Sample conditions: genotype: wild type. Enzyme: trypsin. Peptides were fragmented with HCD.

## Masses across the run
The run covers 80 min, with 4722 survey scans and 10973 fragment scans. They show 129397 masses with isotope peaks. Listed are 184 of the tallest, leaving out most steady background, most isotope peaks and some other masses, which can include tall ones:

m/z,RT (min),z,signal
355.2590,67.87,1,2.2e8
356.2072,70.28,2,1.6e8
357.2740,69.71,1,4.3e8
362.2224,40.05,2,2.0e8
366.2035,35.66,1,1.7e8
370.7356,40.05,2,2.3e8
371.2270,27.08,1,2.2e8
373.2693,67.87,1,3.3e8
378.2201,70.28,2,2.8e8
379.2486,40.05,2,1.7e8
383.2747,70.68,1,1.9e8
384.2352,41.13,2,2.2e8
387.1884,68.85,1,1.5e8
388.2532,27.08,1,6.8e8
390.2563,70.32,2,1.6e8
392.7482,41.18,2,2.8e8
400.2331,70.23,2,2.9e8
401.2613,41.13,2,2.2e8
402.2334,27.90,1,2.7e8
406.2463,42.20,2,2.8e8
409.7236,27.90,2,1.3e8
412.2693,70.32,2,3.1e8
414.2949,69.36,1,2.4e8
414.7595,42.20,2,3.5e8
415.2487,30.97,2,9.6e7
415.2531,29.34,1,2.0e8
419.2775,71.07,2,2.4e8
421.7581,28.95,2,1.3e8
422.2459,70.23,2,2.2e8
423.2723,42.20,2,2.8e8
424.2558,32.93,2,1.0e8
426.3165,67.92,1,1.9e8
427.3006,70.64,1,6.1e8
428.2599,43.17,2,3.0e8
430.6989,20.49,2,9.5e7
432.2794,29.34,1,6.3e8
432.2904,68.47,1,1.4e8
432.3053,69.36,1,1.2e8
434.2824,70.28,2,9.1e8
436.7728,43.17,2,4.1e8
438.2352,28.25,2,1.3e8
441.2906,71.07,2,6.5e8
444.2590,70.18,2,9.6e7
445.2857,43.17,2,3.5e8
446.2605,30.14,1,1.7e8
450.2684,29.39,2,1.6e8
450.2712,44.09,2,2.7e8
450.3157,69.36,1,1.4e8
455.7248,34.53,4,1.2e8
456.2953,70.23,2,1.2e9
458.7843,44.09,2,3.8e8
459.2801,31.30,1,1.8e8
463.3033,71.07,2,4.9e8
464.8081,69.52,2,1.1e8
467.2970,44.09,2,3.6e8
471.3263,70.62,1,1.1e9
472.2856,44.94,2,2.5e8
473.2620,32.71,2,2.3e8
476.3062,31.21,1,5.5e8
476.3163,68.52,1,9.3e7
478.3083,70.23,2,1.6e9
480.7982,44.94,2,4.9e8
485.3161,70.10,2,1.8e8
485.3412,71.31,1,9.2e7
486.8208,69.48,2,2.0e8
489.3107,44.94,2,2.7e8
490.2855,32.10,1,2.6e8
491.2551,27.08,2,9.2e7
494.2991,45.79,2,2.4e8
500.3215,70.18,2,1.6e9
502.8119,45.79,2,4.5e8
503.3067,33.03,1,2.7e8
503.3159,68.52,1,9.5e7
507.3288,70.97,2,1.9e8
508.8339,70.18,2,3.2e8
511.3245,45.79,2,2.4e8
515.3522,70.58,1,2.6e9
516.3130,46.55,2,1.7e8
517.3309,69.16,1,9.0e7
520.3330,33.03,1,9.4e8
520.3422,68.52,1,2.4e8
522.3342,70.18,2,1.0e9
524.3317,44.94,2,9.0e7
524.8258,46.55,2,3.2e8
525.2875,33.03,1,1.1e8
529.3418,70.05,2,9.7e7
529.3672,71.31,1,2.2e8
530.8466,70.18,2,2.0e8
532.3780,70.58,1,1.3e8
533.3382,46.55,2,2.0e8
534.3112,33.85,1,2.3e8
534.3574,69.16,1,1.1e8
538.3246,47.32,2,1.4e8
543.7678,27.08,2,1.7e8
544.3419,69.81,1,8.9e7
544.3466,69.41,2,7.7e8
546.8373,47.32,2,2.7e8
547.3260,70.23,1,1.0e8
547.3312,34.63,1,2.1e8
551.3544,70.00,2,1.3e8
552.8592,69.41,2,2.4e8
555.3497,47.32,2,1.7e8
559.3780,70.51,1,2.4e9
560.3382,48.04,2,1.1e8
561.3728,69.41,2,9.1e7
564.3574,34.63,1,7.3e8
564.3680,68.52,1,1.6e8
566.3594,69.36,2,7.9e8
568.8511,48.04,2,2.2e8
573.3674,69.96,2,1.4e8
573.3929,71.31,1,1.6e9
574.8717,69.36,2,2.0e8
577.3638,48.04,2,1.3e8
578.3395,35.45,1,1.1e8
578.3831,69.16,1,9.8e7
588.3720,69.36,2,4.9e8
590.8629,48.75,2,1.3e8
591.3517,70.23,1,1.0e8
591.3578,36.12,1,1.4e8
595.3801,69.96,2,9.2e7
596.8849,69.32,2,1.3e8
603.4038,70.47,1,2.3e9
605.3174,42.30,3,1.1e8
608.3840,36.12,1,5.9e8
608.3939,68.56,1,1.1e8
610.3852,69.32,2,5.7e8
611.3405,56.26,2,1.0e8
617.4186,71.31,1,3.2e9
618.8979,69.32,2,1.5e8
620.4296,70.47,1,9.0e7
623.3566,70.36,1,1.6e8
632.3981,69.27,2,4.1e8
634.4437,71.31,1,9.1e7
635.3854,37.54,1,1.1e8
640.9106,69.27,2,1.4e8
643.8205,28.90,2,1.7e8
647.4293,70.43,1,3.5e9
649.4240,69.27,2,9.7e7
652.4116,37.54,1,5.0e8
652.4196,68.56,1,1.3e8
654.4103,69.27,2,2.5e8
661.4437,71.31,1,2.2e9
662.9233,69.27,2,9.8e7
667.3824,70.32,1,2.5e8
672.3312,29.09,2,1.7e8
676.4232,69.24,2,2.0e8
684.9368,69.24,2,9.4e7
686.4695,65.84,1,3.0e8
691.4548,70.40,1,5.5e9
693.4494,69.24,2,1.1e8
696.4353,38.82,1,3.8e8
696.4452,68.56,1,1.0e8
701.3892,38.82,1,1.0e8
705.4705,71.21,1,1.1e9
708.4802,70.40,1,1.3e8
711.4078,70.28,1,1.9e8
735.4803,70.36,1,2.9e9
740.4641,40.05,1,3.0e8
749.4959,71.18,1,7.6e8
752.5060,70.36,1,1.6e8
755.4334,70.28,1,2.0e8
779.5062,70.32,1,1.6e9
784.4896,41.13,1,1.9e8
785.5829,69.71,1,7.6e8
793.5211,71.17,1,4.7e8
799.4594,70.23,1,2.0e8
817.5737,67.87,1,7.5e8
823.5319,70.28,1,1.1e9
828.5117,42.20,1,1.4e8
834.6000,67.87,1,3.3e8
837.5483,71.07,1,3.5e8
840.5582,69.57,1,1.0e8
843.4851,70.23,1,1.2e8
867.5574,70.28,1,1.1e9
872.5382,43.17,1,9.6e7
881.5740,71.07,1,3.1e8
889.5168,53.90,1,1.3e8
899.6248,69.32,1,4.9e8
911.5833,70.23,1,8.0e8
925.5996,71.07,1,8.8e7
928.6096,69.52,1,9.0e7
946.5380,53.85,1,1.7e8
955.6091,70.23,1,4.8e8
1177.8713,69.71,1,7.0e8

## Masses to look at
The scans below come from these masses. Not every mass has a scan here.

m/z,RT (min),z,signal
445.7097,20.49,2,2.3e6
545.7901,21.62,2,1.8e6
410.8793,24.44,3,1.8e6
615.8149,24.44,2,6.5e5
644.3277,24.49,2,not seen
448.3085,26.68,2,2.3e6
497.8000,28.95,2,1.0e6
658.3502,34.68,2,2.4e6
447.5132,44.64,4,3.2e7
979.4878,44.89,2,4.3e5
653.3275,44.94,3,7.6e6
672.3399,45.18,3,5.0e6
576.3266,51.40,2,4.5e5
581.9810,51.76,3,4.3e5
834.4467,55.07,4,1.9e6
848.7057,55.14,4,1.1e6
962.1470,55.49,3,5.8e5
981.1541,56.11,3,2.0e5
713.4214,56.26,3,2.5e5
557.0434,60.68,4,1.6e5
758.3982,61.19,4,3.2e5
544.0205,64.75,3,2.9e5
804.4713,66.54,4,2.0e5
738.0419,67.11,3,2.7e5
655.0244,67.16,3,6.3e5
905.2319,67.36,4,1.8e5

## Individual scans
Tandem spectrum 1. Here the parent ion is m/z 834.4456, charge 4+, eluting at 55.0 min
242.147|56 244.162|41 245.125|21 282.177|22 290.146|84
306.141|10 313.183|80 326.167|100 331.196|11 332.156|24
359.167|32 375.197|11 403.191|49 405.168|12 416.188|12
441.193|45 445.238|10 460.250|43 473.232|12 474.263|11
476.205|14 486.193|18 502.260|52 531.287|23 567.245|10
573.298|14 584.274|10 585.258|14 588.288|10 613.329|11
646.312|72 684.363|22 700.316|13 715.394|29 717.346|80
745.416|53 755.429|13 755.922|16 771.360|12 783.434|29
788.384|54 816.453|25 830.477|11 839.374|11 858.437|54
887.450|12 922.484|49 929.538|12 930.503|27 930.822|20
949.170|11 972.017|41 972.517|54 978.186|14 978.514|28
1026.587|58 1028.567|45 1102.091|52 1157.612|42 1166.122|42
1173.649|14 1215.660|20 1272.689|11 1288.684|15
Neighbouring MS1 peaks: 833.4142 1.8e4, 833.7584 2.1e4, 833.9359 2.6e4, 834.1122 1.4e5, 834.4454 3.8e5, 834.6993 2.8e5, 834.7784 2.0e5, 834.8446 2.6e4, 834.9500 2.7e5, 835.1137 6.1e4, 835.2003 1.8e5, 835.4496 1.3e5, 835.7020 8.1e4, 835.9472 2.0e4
Peak labels: 245.13 y2-NH3+ | 290.15 b3+ | 359.17 int. PFN | 375.20 int. VQF | 416.19 int. GPFN | 715.39 y12++ | 858.44 y15++ | 887.45 b17-NH3++ | 922.48 y16++ | 949.17 y25+++ | 972.02 y17++ | 972.52 y17++ 13C | 978.19 y26+++ | 978.51 y26+++ 13C | 1028.57 y18++ | 1102.09 y19++ | 1157.61 y20-NH3++ | 1166.12 y20++ | 1215.66 y21++ | 1272.69 y22++
Proposed peptide: AFAISGPFNVQFLVKGNDVLVIEC[Carbamidomethyl]NLRASR [fairly high]

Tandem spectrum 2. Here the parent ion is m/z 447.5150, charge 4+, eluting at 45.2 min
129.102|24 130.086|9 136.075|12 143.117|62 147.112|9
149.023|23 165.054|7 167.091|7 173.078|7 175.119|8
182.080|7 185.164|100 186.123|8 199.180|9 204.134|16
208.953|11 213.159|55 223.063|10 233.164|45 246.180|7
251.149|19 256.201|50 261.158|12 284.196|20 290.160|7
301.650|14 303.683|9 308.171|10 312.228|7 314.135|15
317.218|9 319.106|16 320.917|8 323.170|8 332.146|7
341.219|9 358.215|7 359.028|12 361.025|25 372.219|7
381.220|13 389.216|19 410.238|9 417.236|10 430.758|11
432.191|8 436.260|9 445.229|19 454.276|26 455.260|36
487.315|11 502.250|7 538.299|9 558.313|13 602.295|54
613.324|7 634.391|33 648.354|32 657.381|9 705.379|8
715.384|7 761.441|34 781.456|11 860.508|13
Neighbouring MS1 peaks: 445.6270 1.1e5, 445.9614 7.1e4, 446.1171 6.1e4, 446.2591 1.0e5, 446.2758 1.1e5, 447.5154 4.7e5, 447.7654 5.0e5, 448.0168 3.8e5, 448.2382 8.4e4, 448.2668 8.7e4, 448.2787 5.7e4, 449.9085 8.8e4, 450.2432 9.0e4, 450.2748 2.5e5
Peak labels: 129.10 y1-H2O+ | 130.09 y1-NH3+ | 143.12 a1+ | 147.11 y1+ | 186.12 y2-H2O+ | 204.13 y2+ | 256.20 a2+ | 284.20 b2+ | 308.17 int. LGH | 312.23 int. VIV | 317.22 y3+ | 319.11 int. GNM[Oxidation] | 332.15 int. GHH | 341.22 b3+ | 381.22 y7++ | 430.76 y8++ | 432.19 int. LGNM[Oxidation] | 445.23 int. LGHH | 454.28 y4+ | 455.26 b4+ | 538.30 b5-CH4SO+ | 602.30 b5+ | 648.35 y6+ | 715.38 b6+ | 761.44 y7+ | 860.51 y8+
Proposed peptide: [Carbamidomethyl]-LLGNM[Oxidation]IVIVLGHHLGK [medium]

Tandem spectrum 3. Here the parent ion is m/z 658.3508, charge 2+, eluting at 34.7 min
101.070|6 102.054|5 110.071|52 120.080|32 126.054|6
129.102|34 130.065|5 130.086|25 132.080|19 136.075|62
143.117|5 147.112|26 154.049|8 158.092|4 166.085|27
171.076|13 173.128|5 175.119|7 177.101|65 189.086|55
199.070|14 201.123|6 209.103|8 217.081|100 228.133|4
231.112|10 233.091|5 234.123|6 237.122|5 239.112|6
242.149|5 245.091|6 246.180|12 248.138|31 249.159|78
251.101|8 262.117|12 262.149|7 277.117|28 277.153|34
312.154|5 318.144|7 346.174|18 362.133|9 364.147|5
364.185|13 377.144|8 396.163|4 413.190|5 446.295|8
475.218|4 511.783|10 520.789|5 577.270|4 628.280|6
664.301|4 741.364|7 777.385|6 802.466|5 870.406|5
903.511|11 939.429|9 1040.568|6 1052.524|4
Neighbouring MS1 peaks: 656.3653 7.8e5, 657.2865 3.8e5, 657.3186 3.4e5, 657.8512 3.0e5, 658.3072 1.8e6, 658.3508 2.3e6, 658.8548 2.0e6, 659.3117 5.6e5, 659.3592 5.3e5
Peak labels: 102.05 E immonium | 110.07 H immonium | 120.08 F immonium | 129.10 y1-H2O+ | 130.09 y1-NH3+ | 147.11 y1+ | 177.10 a1+ | 246.18 y2+ | 248.14 a2+ | 413.19 b3+ | 446.30 y4+ | 511.78 y9-H2O++ | 520.79 y9++ | 628.28 b5+ | 741.36 b6+ | 802.47 y7+ | 870.41 b7+ | 903.51 y8+ | 939.43 b8-H2O+ | 1040.57 y9+
Proposed peptide: [Carbamidomethyl]-FAHTNIESLVK [low]

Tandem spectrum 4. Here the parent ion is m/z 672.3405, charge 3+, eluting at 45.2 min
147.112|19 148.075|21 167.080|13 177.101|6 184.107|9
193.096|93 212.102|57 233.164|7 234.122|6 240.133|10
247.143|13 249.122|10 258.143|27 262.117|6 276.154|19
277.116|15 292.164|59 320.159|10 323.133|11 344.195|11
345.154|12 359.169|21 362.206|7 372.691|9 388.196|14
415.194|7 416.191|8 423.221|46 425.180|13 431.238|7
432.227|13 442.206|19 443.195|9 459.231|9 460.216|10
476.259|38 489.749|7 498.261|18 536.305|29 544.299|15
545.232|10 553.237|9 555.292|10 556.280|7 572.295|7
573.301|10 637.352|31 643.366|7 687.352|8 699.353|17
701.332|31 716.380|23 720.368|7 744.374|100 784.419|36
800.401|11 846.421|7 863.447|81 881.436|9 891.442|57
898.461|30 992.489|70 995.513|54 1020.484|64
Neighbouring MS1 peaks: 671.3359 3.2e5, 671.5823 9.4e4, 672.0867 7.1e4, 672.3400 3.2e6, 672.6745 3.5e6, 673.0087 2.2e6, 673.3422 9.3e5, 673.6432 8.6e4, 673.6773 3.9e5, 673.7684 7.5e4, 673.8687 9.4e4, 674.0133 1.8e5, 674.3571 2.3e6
Peak labels: 147.11 y1+ | 184.11 int. PN-CO | 193.10 a1+ | 212.10 int. PN | 234.12 int. NF-CO | 249.12 int. FT | 258.14 y2-H2O+ | 262.12 int. NF | 276.15 y2+ | 277.12 int. FE | 292.16 a2+ | 320.16 b2+ | 344.20 int. FTL-H2O | 359.17 int. PNF | 362.21 int. FTL | 372.69 b7++ | 416.19 int. PGGGF | 423.22 y3+ | 459.23 b3-NH3+ | 460.22 int. PNFT | 476.26 b3+ | 489.75 y8-NH3++ | 498.26 y8++ | 536.31 y4+ | 545.23 int. PGGGFE | 556.28 b4-NH3+ | 573.30 int. PNFTL | 637.35 y5+ | 687.35 b6+ | 716.38 a7+ | 720.37 int. PNFTLF | 744.37 b7+ | 784.42 y6+ | 863.45 a8+ | 881.44 y7-NH3+ | 891.44 b8+ | 898.46 y7+ | 992.49 a9+ | 995.51 y8+ | 1020.48 b9+
Proposed peptide: [Carbamidomethyl]-YVRPGGGFEPNFTLFEK [medium]

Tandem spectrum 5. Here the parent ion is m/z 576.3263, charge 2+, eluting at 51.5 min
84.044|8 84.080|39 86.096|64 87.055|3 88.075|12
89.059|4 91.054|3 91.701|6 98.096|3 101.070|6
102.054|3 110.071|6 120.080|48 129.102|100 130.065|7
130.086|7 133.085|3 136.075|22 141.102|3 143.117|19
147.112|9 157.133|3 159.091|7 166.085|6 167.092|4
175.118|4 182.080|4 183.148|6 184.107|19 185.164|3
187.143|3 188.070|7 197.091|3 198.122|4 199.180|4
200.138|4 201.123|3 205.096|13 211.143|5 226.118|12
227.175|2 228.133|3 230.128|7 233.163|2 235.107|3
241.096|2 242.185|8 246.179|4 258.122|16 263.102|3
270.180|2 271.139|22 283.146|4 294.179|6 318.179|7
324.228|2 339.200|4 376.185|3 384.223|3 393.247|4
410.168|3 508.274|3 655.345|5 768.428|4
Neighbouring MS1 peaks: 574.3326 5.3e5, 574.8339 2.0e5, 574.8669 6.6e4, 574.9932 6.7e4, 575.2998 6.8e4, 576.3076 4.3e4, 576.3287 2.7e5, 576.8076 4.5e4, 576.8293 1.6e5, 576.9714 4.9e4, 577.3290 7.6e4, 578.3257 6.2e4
Peak labels: 84.08 K-NH3 immonium | 86.10 L/I immonium | 87.06 N immonium | 120.08 F immonium | 129.10 a1+ | 130.09 y1-NH3+ | 147.11 y1+ | 199.18 int. IL-CO | 200.14 int. NI-CO | 227.18 int. IL | 228.13 int. NI | 235.11 int. FD-CO | 246.18 y2+ | 263.10 int. FD | 271.14 b2+ | 376.19 int. LFD | 384.22 b3+ | 393.25 y3+ | 410.17 int. FDF | 508.27 y4+ | 655.35 y5+ | 768.43 y6+
Proposed peptide: [Carbamidomethyl]-VNILFDFVK [medium]

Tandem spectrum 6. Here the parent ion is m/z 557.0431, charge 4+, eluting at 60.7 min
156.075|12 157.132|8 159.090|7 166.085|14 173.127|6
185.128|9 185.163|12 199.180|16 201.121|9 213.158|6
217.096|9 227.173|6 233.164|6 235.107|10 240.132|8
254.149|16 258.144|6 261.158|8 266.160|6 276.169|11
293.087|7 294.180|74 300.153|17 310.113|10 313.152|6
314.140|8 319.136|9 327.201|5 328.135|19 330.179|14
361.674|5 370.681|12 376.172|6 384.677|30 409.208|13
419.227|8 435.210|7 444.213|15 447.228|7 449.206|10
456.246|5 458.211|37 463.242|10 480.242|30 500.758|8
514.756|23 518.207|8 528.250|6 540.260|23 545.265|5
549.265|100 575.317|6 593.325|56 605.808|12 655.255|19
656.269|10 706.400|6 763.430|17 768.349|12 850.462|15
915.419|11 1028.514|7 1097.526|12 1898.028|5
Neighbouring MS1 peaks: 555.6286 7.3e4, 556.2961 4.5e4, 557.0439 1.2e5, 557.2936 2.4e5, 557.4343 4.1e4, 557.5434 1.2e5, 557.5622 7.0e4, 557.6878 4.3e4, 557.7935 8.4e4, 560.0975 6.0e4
Peak labels: 157.13 int. LA-CO | 173.13 int. LS-CO | 185.13 int. LA | 199.18 int. IL-CO | 201.12 int. LS | 217.10 int. FS-H2O | 227.17 int. IL | 233.16 int. LF-CO | 235.11 int. FS | 240.13 int. SGI-H2O | 258.14 int. SGI | 261.16 int. LF | 276.17 y2-H2O+ | 294.18 y2+ | 300.15 int. LAD | 310.11 b2+ | 328.14 b5++ | 384.68 b6++ | 409.21 y3+ | 449.21 b7-H2O++ | 458.21 b7++ | 480.24 y4+ | 514.76 b8++ | 518.21 b4+ | 549.27 b9-H2O++ | 575.32 y5-H2O+ | 593.33 y5+ | 605.81 b10-H2O++ | 763.43 y7+ | 768.35 b6+ | 850.46 y8+ | 915.42 b7+ | 1097.53 b9-H2O+ | 1898.03 y17-H2O+
Proposed peptide: [Carbamidomethyl]-DHHAHLFLSIFSGILADFK [low] / DH[Carbamidomethyl]HAHLFLSIFSGILADFK [very low]
Localization is not certain.

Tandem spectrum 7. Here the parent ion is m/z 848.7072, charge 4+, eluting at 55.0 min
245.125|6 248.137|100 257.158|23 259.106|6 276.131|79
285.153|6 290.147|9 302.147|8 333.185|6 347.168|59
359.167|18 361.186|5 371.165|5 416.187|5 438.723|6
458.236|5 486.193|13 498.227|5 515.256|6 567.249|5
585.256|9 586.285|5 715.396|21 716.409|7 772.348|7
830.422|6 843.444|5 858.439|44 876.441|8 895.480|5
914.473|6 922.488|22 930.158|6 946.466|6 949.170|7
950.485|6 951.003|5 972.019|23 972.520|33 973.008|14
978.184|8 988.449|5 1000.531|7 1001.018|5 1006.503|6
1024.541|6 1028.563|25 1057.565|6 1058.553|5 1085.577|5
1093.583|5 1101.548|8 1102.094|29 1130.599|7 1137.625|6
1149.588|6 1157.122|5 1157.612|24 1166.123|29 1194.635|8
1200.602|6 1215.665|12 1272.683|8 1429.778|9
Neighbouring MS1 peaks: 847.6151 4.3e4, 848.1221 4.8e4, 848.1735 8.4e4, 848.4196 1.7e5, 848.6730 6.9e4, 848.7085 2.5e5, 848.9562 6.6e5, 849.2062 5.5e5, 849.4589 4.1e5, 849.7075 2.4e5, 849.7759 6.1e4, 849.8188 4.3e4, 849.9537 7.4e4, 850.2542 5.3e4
Compared with scan 1, the neutral mass is about 57.05 Da heavier. The peaks in common include that scan's y17++, y18++, y19++, y20++, y21++, y22++, y25+++ and y26+++.
Peak labels: 245.13 y2-NH3+ | 248.14 a2+ | 276.13 b2+ | 302.15 int. GPF | 333.19 y3+ | 347.17 b3+ | 359.17 int. PFN | 361.19 int. FNV | 416.19 int. GPFN | 438.72 y7++ | 458.24 int. PFNV | 586.29 b6-H2O+ | 715.40 y12++ | 716.41 y6+ | 830.42 b8-H2O+ | 858.44 y15++ | 876.44 y7+ | 922.49 y16++ | 930.16 y24+++ | 949.17 y25+++ | 972.02 y17++ | 972.52 y17++ 13C | 978.18 y26+++ | 988.45 y8-NH3+ | 1028.56 y18++ | 1093.58 y19-NH3++ | 1101.55 y9-NH3+ | 1102.09 y19++ | 1157.12 y20-H2O++ | 1157.61 y20-NH3++ | 1166.12 y20++ | 1200.60 y10-NH3+ | 1215.67 y21++ | 1272.68 y22++ | 1429.78 y12+
Proposed peptide: [Carbamidomethyl]-AFAISGPFNVQFLVKGNDVLVIEC[Carbamidomethyl]NLRASR [medium]

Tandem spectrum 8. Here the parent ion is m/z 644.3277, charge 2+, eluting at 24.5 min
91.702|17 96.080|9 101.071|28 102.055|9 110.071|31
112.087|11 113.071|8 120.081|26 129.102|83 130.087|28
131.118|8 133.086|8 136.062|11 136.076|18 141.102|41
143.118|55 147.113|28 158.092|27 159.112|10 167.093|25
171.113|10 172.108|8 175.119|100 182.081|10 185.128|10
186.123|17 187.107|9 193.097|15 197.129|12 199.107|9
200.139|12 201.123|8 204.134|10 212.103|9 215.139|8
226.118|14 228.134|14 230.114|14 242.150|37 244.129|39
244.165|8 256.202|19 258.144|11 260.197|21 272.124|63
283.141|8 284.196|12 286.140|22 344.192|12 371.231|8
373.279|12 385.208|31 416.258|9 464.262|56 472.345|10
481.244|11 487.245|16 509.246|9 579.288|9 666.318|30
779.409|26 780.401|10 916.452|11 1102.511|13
Peak labels: 102.06 E immonium | 110.07 H immonium | 112.09 R-NH3 immonium | 120.08 F immonium | 158.09 y1-NH3+ | 175.12 y1+ | 186.12 b2+ | 464.26 y4+ | 487.25 y8++ | 509.25 b4+ | 579.29 y5+ | 666.32 y6+ | 779.41 y7+
Proposed peptide: KGEH[Carbamidomethyl]LSDAFAR [low] / [Carbamidomethyl]-KGEHLSDAFAR [very low]
Localization is not certain.

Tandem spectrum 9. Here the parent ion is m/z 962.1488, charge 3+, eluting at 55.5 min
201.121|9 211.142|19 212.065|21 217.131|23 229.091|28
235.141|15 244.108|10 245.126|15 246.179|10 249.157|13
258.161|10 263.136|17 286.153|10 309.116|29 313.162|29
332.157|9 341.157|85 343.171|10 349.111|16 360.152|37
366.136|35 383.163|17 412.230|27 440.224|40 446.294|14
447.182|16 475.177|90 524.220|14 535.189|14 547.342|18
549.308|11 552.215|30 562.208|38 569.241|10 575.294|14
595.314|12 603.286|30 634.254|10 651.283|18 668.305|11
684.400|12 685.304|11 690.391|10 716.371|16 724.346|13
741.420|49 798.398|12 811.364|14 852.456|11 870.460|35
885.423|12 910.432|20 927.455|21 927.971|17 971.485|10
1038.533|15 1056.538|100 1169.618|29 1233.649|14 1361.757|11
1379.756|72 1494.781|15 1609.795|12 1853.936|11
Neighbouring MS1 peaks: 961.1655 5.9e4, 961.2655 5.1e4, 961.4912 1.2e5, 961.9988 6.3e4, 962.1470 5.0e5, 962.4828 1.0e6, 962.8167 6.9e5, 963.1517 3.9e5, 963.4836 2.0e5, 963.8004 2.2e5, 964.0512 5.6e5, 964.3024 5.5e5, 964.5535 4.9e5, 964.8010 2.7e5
Peak labels: 201.12 int. IS | 211.14 int. PL | 212.07 b2-NH3+ | 217.13 int. PF-CO | 229.09 b2+ | 235.14 int. VY-CO | 244.11 int. GW | 245.13 int. PF | 246.18 y2+ | 263.14 int. VY | 286.15 int. WV | 309.12 b3-NH3+ | 332.16 int. SPF | 341.16 int. PGW | 343.17 int. GWV | 360.15 int. PFD | 366.14 b4-NH3+ | 383.16 b4+ | 440.22 int. PGWV | 446.29 y4+ | 447.18 int. SPFD | 475.18 int. PFDD | 547.34 y5+ | 552.22 b5-NH3+ | 569.24 b5+ | 603.29 int. PGWVY | 651.28 b6-NH3+ | 668.31 b6+ | 684.40 y6+ | 716.37 int. PGWVYI | 741.42 y7+ | 852.46 y8-H2O+ | 870.46 y8+ | 1038.53 y9-H2O+ | 1056.54 y9+ | 1169.62 y10+ | 1361.76 y12-H2O+ | 1379.76 y12+ | 1494.78 y13+ | 1609.80 y14+ | 1853.94 y16+
Proposed peptide: NNPGWVYISPFDDPLIWEGHTSLVK [high]

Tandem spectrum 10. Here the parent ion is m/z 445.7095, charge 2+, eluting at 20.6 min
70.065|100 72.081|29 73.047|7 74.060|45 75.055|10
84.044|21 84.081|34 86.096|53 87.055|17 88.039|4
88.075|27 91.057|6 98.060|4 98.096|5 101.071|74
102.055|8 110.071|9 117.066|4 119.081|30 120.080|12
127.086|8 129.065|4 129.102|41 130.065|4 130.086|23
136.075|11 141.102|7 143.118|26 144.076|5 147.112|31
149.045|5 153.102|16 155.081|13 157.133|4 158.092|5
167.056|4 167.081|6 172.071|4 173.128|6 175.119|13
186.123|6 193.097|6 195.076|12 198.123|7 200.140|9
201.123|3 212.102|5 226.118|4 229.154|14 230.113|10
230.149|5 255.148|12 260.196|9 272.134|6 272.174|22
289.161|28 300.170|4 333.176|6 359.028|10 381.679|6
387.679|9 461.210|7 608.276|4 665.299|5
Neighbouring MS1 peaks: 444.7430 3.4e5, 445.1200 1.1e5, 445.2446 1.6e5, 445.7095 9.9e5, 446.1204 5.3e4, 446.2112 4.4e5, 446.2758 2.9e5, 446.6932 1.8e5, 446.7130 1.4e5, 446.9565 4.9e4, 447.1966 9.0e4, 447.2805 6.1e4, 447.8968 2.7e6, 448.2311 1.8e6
Peak labels: 70.07 P immonium | 87.06 N immonium | 88.04 D immonium | 101.07 a1+ | 120.08 F immonium | 129.07 b1+ | 158.09 y1-NH3+ | 175.12 y1+ | 198.12 a2+ | 226.12 b2+ | 272.13 y2-NH3+ | 289.16 y2+ | 381.68 y7++ | 461.21 y4+ | 608.28 y5+ | 665.30 y6+
Proposed peptide: [Carbamidomethyl]-APGFGDNR [medium]

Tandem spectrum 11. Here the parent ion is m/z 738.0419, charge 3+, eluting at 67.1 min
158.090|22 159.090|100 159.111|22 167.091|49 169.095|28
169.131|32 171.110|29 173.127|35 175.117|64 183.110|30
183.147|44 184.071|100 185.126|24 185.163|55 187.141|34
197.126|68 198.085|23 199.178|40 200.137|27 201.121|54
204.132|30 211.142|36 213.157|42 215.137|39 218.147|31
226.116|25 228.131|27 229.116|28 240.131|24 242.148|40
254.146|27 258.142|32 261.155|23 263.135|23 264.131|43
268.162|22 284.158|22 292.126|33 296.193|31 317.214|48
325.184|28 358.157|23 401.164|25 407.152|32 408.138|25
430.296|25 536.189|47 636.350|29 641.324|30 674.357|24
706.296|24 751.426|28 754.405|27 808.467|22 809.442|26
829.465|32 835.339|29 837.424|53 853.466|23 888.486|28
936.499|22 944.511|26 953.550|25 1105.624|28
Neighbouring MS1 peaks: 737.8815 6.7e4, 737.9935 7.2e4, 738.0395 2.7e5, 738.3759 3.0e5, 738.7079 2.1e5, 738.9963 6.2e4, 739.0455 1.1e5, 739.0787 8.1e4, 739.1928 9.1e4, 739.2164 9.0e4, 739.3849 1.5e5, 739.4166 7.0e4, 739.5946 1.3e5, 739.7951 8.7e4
Peak labels: 159.11 y3++ | 200.14 y2-H2O+ | 201.12 y2-NH3+ | 218.15 y2+ | 264.13 a2+ | 292.13 b2+ | 317.21 y3+ | 358.16 int. DEL | 407.15 b3+ | 408.14 int. YED | 430.30 y4+ | 536.19 b4+ | 674.36 y6+ | 706.30 b6+ | 835.34 b7+ | 837.42 y7+ | 936.50 y8+
Proposed peptide: [Carbamidomethyl]-SFDELGEIIQSVYEDLVAK [medium]

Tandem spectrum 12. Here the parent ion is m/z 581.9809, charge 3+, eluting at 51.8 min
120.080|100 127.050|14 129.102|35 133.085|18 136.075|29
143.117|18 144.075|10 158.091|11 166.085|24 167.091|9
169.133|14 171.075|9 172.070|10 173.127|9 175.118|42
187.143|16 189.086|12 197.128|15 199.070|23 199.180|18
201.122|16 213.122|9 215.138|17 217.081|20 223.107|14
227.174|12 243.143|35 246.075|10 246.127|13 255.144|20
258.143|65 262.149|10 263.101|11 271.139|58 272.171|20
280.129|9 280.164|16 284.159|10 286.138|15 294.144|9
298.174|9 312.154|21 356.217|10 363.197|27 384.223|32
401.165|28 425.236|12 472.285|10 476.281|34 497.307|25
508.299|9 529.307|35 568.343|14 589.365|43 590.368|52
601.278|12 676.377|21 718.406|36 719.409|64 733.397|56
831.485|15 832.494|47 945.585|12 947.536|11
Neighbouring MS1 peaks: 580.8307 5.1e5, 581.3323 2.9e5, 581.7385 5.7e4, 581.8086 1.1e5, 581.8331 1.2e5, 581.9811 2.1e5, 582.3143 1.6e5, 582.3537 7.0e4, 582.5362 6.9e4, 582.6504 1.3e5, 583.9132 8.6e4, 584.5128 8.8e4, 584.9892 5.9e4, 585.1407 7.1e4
Peak labels: 120.08 F immonium | 158.09 y1-NH3+ | 175.12 y1+ | 255.14 y2-NH3+ | 258.14 a2+ | 272.17 y2+ | 280.16 int. LSP-H2O | 284.16 int. SPV | 286.14 b2+ | 298.17 int. LSP | 401.17 b3+ | 472.29 y4+ | 529.31 y5+ | 601.28 b5+ | 676.38 y6+ | 733.40 y7+
Proposed peptide: [Carbamidomethyl]-DIDLSPVTIGFGSIPR [medium]

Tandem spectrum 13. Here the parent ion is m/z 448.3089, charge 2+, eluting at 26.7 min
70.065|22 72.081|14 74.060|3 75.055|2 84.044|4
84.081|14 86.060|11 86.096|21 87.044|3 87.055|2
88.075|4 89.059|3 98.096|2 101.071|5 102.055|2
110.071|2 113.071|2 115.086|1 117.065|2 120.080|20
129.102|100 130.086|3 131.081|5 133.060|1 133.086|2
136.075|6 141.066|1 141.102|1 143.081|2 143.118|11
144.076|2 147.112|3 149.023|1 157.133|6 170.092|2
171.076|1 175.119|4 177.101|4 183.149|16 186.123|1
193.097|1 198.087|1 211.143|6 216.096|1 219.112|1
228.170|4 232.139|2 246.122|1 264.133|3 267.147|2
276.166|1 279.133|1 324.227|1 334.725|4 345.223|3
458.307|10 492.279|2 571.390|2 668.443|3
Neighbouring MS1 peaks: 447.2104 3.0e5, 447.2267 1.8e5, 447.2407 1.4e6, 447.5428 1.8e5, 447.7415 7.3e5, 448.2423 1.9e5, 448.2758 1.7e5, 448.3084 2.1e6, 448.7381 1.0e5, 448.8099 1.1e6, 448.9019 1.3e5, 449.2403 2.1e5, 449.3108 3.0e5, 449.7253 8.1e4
Peak labels: 70.07 P immonium | 72.08 V immonium | 84.08 K-NH3 immonium | 86.10 L/I immonium | 175.12 y1+ | 211.14 b2-NH3+ | 228.17 b2+ | 232.14 y2+ | 324.23 b6-NH3++ | 334.73 y6++ | 345.22 y3+ | 458.31 y4+ | 571.39 y5+ | 668.44 y6+
Proposed peptide: VKPIIIGR [fairly high]

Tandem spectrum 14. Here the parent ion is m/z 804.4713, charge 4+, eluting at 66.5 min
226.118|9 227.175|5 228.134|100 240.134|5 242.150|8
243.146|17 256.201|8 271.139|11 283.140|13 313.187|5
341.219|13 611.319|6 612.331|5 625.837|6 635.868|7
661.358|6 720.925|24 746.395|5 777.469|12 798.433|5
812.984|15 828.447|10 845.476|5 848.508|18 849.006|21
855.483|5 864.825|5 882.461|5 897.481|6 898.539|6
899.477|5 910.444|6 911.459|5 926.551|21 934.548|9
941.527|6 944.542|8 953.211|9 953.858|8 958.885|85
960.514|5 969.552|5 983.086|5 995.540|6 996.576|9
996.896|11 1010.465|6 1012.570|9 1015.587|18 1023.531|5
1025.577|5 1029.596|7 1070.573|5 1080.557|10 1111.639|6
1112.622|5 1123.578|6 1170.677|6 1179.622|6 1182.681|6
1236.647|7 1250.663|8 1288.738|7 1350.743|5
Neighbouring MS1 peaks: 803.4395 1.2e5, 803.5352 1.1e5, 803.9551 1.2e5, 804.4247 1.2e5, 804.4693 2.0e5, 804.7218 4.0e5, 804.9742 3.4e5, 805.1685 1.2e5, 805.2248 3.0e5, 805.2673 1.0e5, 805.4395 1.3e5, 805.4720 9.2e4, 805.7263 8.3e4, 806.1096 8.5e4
Peak labels: 226.12 int. QP | 228.13 b2+ | 242.15 int. VAA | 283.14 int. PGQ | 313.19 int. AALG | 341.22 b3+ | 625.84 b11++ | 635.87 y12++ | 720.93 y14++ | 777.47 y15++ | 812.98 y16++ | 828.45 y7-NH3+ | 845.48 y7+ | 848.51 y17++ | 849.01 y17++ 13C | 864.83 y25+++ | 926.55 y19++ | 941.53 y8-NH3+ | 958.89 y28+++ | 983.09 y20++ | 996.58 y29+++ | 1012.57 y9-NH3+ | 1015.59 y30+++ | 1029.60 y9+ | 1111.64 y10-NH3+ | 1182.68 y11-NH3+ | 1250.66 b11+
Proposed peptide: [Carbamidomethyl]-LGLPGQPRSTWLGVAALGLAAVALGTVAWRR [very low]

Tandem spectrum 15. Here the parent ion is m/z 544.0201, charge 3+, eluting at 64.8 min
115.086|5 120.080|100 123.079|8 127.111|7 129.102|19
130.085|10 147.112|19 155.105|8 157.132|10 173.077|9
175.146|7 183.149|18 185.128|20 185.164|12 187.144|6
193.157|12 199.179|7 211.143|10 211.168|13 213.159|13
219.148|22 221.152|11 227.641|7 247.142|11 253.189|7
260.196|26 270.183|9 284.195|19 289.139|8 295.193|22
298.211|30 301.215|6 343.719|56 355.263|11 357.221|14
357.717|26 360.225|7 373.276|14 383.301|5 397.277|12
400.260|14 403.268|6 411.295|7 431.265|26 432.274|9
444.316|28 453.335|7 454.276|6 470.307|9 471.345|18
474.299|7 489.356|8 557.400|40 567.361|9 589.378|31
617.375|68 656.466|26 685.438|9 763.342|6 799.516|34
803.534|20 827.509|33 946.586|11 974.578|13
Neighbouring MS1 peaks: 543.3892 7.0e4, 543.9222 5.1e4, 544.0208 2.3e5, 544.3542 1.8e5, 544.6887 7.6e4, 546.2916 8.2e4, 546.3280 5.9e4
Peak labels: 120.08 F immonium | 129.10 y1-H2O+ | 130.09 y1-NH3+ | 147.11 y1+ | 157.13 int. LA-CO | 183.15 int. PL-CO | 185.13 int. LA | 185.16 int. VL-CO | 187.14 y3++ | 211.14 int. PL | 213.16 int. VL | 219.15 int. FV-CO | 247.14 int. FV | 260.20 y2+ | 284.20 int. VLA | 298.21 int. LAL | 357.22 b3+ | 357.72 b6++ | 360.23 int. LFV | 373.28 y3+ | 397.28 int. VLAL | 411.30 int. LALL | 431.27 int. FVLA | 444.32 y4+ | 470.31 b4+ | 557.40 y5+ | 589.38 a5+ | 617.38 b5+ | 656.47 y6+ | 799.52 a7+ | 803.53 y7+ | 827.51 b7+ | 946.59 a8+ | 974.58 b8+
Proposed peptide: SLRLFPLFVLALLK [high]

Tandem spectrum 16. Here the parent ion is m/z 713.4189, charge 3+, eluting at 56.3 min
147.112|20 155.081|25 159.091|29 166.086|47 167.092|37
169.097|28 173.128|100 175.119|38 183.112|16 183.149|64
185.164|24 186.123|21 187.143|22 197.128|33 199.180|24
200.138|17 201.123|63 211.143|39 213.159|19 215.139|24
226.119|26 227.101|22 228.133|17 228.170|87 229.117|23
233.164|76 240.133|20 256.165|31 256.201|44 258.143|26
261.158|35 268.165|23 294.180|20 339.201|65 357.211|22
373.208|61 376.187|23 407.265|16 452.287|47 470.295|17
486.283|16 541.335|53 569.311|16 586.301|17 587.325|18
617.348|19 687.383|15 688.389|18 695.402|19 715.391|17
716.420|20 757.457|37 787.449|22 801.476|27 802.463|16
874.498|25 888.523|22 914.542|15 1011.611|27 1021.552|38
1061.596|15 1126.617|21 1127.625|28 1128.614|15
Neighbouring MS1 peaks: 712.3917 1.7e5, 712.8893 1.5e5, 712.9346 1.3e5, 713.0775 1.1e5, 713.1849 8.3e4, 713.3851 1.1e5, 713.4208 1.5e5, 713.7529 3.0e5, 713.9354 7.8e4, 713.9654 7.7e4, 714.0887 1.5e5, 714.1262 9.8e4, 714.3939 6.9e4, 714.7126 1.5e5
Peak labels: 147.11 y1+ | 226.12 int. APG | 228.17 a2+ | 256.17 b2+ | 258.14 y2-H2O+ | 268.17 int. PGL | 339.20 b3-H2O+ | 357.21 b3+ | 373.21 y3+ | 452.29 b4-H2O+ | 470.30 b4+ | 486.28 y4+ | 541.34 b5+ | 688.39 y6+ | 695.40 b7+ | 801.48 y7+ | 914.54 y8+ | 1011.61 y9+ | 1127.63 b11+
Proposed peptide: [Carbamidomethyl]-VVTIAPGLFATPLLTTLPEK [medium]

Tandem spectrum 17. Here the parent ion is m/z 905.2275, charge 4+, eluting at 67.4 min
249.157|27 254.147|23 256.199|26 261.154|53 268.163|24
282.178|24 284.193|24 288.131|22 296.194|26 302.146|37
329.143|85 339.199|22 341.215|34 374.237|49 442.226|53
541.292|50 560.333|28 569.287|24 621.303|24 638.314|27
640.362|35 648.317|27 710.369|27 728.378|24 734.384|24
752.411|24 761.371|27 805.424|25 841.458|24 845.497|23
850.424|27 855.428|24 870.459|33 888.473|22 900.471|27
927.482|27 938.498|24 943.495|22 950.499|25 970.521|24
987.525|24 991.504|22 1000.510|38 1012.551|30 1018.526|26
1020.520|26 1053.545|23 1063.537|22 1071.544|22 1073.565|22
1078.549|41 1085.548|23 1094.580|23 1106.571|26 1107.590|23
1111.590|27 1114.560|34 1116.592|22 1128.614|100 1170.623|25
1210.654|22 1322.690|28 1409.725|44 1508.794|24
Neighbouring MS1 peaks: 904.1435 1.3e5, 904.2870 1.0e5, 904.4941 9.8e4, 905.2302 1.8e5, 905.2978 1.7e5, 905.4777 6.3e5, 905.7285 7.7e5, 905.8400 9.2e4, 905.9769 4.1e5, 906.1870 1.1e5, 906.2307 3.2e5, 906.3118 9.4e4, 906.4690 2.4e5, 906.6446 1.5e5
Peak labels: 261.15 y2+ | 284.19 int. AIV | 329.14 b3+ | 341.22 int. QLV | 374.24 y3+ | 442.23 b4+ | 541.29 b5+ | 560.33 y5+ | 569.29 int. PADSVV | 640.36 b6+ | 845.50 y8+ | 870.46 b8-H2O+ | 888.47 b8+ | 943.50 y9-NH3+ | 970.52 b9-NH3+ | 991.50 y18-H2O++ | 1000.51 y18++ | 1078.55 y20++ | 1111.59 y11-NH3+ | 1128.61 y11+ | 1170.62 y22++ | 1322.69 y12+ | 1409.73 y13+ | 1508.79 y14+
Proposed peptide: AEQLVVTFVAGYIAGVFC[Carbamidomethyl]AIVSH[Carbamidomethyl]PADSVVSVLNK [low]

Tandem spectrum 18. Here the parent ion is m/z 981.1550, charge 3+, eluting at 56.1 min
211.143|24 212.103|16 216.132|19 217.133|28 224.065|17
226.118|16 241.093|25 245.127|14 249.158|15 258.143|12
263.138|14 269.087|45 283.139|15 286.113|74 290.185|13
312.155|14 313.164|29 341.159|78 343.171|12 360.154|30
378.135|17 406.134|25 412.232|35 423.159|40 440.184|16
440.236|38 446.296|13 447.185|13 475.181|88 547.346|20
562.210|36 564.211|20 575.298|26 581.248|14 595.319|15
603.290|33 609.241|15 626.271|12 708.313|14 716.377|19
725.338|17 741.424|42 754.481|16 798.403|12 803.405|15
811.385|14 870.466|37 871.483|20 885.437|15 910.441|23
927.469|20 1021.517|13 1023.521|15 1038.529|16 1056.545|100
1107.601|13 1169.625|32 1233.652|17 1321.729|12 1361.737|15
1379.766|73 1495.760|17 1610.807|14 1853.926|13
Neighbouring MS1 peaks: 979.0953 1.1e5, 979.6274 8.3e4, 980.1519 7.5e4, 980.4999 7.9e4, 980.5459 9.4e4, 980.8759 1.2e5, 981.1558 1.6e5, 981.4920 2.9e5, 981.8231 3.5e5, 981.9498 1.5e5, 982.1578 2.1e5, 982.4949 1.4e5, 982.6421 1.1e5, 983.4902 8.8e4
Peak labels: 269.09 b2-NH3+ | 286.11 b2+ | 341.16 int. PGW | 360.15 int. PFD | 423.16 b4-NH3+ | 440.18 b4+ | 446.30 y4+ | 447.19 int. SPFD | 475.18 int. PFDD | 547.35 y5+ | 603.29 int. PGWVY | 609.24 b5-NH3+ | 626.27 b5+ | 708.31 b6-NH3+ | 716.38 int. PGWVYI | 725.34 b6+ | 741.42 y7+ | 870.47 y8+ | 927.47 y16++ | 1038.53 y9-H2O+ | 1056.55 y9+ | 1169.63 y10+ | 1361.74 y12-H2O+ | 1379.77 y12+ | 1853.93 y16+
Proposed peptide: [Carbamidomethyl]-NNPGWVYISPFDDPLIWEGHTSLVK [low]

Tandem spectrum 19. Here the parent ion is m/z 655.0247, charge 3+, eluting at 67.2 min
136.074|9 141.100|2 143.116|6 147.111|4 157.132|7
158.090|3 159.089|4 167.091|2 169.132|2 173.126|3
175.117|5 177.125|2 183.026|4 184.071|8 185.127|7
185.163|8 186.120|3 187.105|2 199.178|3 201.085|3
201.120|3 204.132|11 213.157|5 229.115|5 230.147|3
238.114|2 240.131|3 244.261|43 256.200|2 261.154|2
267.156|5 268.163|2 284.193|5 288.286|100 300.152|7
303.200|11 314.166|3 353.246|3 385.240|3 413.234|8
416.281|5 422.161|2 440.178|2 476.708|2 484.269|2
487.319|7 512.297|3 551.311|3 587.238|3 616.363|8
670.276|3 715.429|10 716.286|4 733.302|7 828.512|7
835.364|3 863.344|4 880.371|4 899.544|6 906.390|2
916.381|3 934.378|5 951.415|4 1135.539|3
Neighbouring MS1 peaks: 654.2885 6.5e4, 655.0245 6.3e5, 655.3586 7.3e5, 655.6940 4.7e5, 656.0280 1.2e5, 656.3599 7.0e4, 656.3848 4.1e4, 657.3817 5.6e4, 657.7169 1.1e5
Peak labels: 147.11 y1+ | 186.12 y2-H2O+ | 187.11 y2-NH3+ | 204.13 y2+ | 284.19 int. AIV | 300.15 int. VEA | 303.20 y3+ | 314.17 int. EAL | 413.23 int. AIVE | 416.28 y4+ | 487.32 y5+ | 616.36 y6+ | 715.43 y7+ | 733.30 b7+ | 828.51 y8+ | 880.37 b8+ | 899.54 y9+ | 951.42 b9+ | 1135.54 b11+
Proposed peptide: [Carbamidomethyl]-GPGTSFEFALAIVEALVGK [medium]

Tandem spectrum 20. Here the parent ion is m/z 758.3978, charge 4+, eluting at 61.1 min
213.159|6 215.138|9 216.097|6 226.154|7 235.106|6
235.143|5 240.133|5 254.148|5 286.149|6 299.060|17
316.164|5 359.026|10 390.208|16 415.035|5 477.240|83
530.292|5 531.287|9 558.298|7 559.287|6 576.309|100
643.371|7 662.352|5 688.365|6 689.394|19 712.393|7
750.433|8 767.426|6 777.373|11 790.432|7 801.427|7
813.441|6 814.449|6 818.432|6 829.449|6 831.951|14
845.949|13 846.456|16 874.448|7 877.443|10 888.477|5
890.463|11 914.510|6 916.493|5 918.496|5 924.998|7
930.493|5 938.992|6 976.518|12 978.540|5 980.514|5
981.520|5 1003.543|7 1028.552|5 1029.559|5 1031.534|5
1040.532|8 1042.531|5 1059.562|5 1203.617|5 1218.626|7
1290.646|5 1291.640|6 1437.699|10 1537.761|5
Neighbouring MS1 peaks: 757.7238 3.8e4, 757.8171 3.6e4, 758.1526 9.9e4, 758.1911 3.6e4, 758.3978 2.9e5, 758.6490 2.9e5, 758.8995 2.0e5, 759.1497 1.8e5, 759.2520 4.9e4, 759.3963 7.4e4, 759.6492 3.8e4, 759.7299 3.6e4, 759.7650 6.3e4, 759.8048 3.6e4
Peak labels: 530.29 b6+ | 643.37 b7+ | 712.39 b8-H2O+ | 767.43 y6+ | 813.44 b9-CH4SO+ | 814.45 b9-CH4SO+ 13C | 818.43 y13++ | 877.44 b9+ | 976.52 b10+ | 1040.53 y8+ | 1203.62 y9+ | 1290.65 y10+ | 1291.64 y10+ 13C | 1437.70 y11+
Proposed peptide: KGSISGISM[Oxidation]VLAAYVVFSYC[Carbamidomethyl]ISYKELK picked at isotope +1 [fairly high]

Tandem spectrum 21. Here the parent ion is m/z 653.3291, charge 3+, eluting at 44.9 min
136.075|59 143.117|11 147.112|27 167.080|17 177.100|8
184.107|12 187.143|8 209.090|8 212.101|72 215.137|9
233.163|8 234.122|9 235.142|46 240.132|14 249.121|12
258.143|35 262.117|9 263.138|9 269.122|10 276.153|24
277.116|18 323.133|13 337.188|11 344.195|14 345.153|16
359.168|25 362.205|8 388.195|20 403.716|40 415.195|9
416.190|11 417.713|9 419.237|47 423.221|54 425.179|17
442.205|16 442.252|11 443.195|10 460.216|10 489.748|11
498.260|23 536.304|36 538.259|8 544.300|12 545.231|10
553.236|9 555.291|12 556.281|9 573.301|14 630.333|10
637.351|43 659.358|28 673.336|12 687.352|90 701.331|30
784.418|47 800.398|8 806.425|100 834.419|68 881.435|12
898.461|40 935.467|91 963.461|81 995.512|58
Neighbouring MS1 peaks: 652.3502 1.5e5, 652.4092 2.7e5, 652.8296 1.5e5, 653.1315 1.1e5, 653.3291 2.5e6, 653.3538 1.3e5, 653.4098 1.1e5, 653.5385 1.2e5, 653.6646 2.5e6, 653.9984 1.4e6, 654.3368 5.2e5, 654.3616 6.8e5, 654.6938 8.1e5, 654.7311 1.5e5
Peak labels: 136.08 Y immonium | 147.11 y1+ | 184.11 int. PN-CO | 187.14 int. TL-CO | 212.10 int. PN | 215.14 int. TL | 234.12 int. NF-CO | 235.14 a2+ | 249.12 int. FT | 258.14 y2-H2O+ | 262.12 int. NF | 263.14 b2+ | 269.12 int. PGGG | 276.15 y2+ | 277.12 int. FE | 344.20 int. FTL-H2O | 359.17 int. PNF | 362.21 int. FTL | 416.19 int. PGGGF | 417.71 b8++ | 419.24 b3+ | 423.22 y3+ | 460.22 int. PNFT | 489.75 y8-NH3++ | 498.26 y8++ | 536.30 y4+ | 545.23 int. PGGGFE | 556.28 b5-NH3+ | 573.30 int. PNFTL | 630.33 b6+ | 637.35 y5+ | 659.36 a7+ | 687.35 b7+ | 784.42 y6+ | 806.43 a8+ | 834.42 b8+ | 881.44 y7-NH3+ | 898.46 y7+ | 935.47 a9+ | 963.46 b9+ | 995.51 y8+
Proposed peptide: YVRPGGGFEPNFTLFEK [high]

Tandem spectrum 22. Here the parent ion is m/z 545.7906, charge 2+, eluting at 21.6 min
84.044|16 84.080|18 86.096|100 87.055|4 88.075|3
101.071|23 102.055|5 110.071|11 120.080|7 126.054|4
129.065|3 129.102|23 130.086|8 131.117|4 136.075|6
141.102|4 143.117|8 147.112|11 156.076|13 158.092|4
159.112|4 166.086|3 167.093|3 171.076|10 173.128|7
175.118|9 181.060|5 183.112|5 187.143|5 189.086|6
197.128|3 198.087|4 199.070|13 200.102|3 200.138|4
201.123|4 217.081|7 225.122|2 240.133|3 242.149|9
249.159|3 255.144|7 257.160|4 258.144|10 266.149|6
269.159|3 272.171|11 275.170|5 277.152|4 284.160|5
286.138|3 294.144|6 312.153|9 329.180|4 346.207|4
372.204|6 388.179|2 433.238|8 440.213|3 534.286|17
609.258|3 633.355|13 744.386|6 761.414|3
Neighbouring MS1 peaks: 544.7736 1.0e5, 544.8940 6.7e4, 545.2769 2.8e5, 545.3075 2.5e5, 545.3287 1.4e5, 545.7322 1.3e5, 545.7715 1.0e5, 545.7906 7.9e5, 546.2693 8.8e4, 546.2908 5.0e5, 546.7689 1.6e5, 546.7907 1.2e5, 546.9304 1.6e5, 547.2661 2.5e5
Peak labels: 84.04 E-H2O immonium | 84.08 K-NH3 immonium | 86.10 L/I immonium | 101.07 Q immonium | 102.06 a1+ | 129.10 y1-H2O+ | 130.09 y1-NH3+ | 147.11 y1+ | 173.13 int. SI-CO | 183.11 int. SI-H2O | 189.09 a2+ | 199.07 b2-H2O+ | 200.10 int. AQ | 201.12 int. SI | 217.08 b2+ | 242.15 int. IQ | 257.16 y2-H2O+ | 258.14 y2-NH3+ | 275.17 y2+ | 312.15 b3-H2O+ | 329.18 y3-NH3+ | 346.21 y3+ | 372.20 y7-H2O++ | 388.18 int. TSAQ | 433.24 y4+ | 440.21 b4-H2O+ | 534.29 y5+ | 633.36 y6+ | 744.39 y7-NH3+ | 761.41 y7+
Proposed peptide: ESIQVTSAQK [high]

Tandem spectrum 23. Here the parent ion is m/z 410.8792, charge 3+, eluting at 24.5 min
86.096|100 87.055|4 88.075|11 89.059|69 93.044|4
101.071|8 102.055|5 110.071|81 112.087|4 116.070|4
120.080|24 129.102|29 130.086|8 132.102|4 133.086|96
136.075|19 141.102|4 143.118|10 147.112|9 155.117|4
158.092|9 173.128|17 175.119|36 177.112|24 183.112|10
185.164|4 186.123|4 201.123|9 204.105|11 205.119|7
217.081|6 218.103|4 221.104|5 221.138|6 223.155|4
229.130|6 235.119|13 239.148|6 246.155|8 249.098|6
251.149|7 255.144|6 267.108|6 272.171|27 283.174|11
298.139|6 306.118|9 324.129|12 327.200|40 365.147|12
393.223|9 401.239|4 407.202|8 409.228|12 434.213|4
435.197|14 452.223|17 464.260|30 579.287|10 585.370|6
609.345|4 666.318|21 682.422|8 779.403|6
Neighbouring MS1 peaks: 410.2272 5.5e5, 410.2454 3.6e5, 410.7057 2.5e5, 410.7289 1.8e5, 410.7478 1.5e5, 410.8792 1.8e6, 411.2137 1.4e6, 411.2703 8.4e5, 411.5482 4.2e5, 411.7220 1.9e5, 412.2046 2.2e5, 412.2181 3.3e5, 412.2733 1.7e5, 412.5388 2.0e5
Peak labels: 86.10 L/I immonium | 102.06 E immonium | 110.07 H immonium | 112.09 R-NH3 immonium | 120.08 F immonium | 158.09 y1-NH3+ | 175.12 y1+ | 186.12 b2+ | 218.10 b4-NH3++ | 229.13 y2-NH3+ | 246.16 y2+ | 298.14 b3-NH3+ | 306.12 int. GEH-H2O | 324.13 int. GEH | 393.22 y3+ | 434.21 b4-H2O+ | 435.20 b4-NH3+ | 452.22 b4+ | 464.26 y4+ | 579.29 y5+ | 666.32 y6+ | 779.40 y7+
Proposed peptide: KGEHLSDAFAR [high]

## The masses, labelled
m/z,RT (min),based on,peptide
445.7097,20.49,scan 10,[Carbamidomethyl]-APGFGDNR (uncertain)
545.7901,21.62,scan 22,ESIQVTSAQK
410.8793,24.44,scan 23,KGEHLSDAFAR
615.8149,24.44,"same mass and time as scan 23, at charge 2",KGEHLSDAFAR
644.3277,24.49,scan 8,KGEH[Carbamidomethyl]LSDAFAR (only a guess)
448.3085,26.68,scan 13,VKPIIIGR
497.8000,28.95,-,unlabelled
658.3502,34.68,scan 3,[Carbamidomethyl]-FAHTNIESLVK (only a guess)
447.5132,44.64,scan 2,[Carbamidomethyl]-LLGNM[Oxidation]IVIVLGHHLGK (uncertain)
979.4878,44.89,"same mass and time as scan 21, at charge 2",YVRPGGGFEPNFTLFEK
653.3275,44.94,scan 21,YVRPGGGFEPNFTLFEK
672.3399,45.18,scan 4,[Carbamidomethyl]-YVRPGGGFEPNFTLFEK (uncertain)
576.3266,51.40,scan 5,[Carbamidomethyl]-VNILFDFVK (uncertain)
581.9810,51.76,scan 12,[Carbamidomethyl]-DIDLSPVTIGFGSIPR (uncertain)
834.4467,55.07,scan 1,AFAISGPFNVQFLVKGNDVLVIEC[Carbamidomethyl]NLRASR
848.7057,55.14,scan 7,[Carbamidomethyl]-AFAISGPFNVQFLVKGNDVLVIEC[Carbamidomethyl]NLRASR (uncertain)
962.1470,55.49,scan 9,NNPGWVYISPFDDPLIWEGHTSLVK
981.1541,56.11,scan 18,[Carbamidomethyl]-NNPGWVYISPFDDPLIWEGHTSLVK (only a guess)
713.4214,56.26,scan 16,[Carbamidomethyl]-VVTIAPGLFATPLLTTLPEK (uncertain)
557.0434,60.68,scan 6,[Carbamidomethyl]-DHHAHLFLSIFSGILADFK (only a guess)
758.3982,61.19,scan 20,KGSISGISM[Oxidation]VLAAYVVFSYC[Carbamidomethyl]ISYKELK picked at isotope +1
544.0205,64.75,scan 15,SLRLFPLFVLALLK
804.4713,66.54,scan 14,[Carbamidomethyl]-LGLPGQPRSTWLGVAALGLAAVALGTVAWRR (only a guess)
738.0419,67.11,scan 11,[Carbamidomethyl]-SFDELGEIIQSVYEDLVAK (uncertain)
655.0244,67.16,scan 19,[Carbamidomethyl]-GPGTSFEFALAIVEALVGK (uncertain)
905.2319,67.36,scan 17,AEQLVVTFVAGYIAGVFC[Carbamidomethyl]AIVSH[Carbamidomethyl]PADSVVSVLNK (only a guess)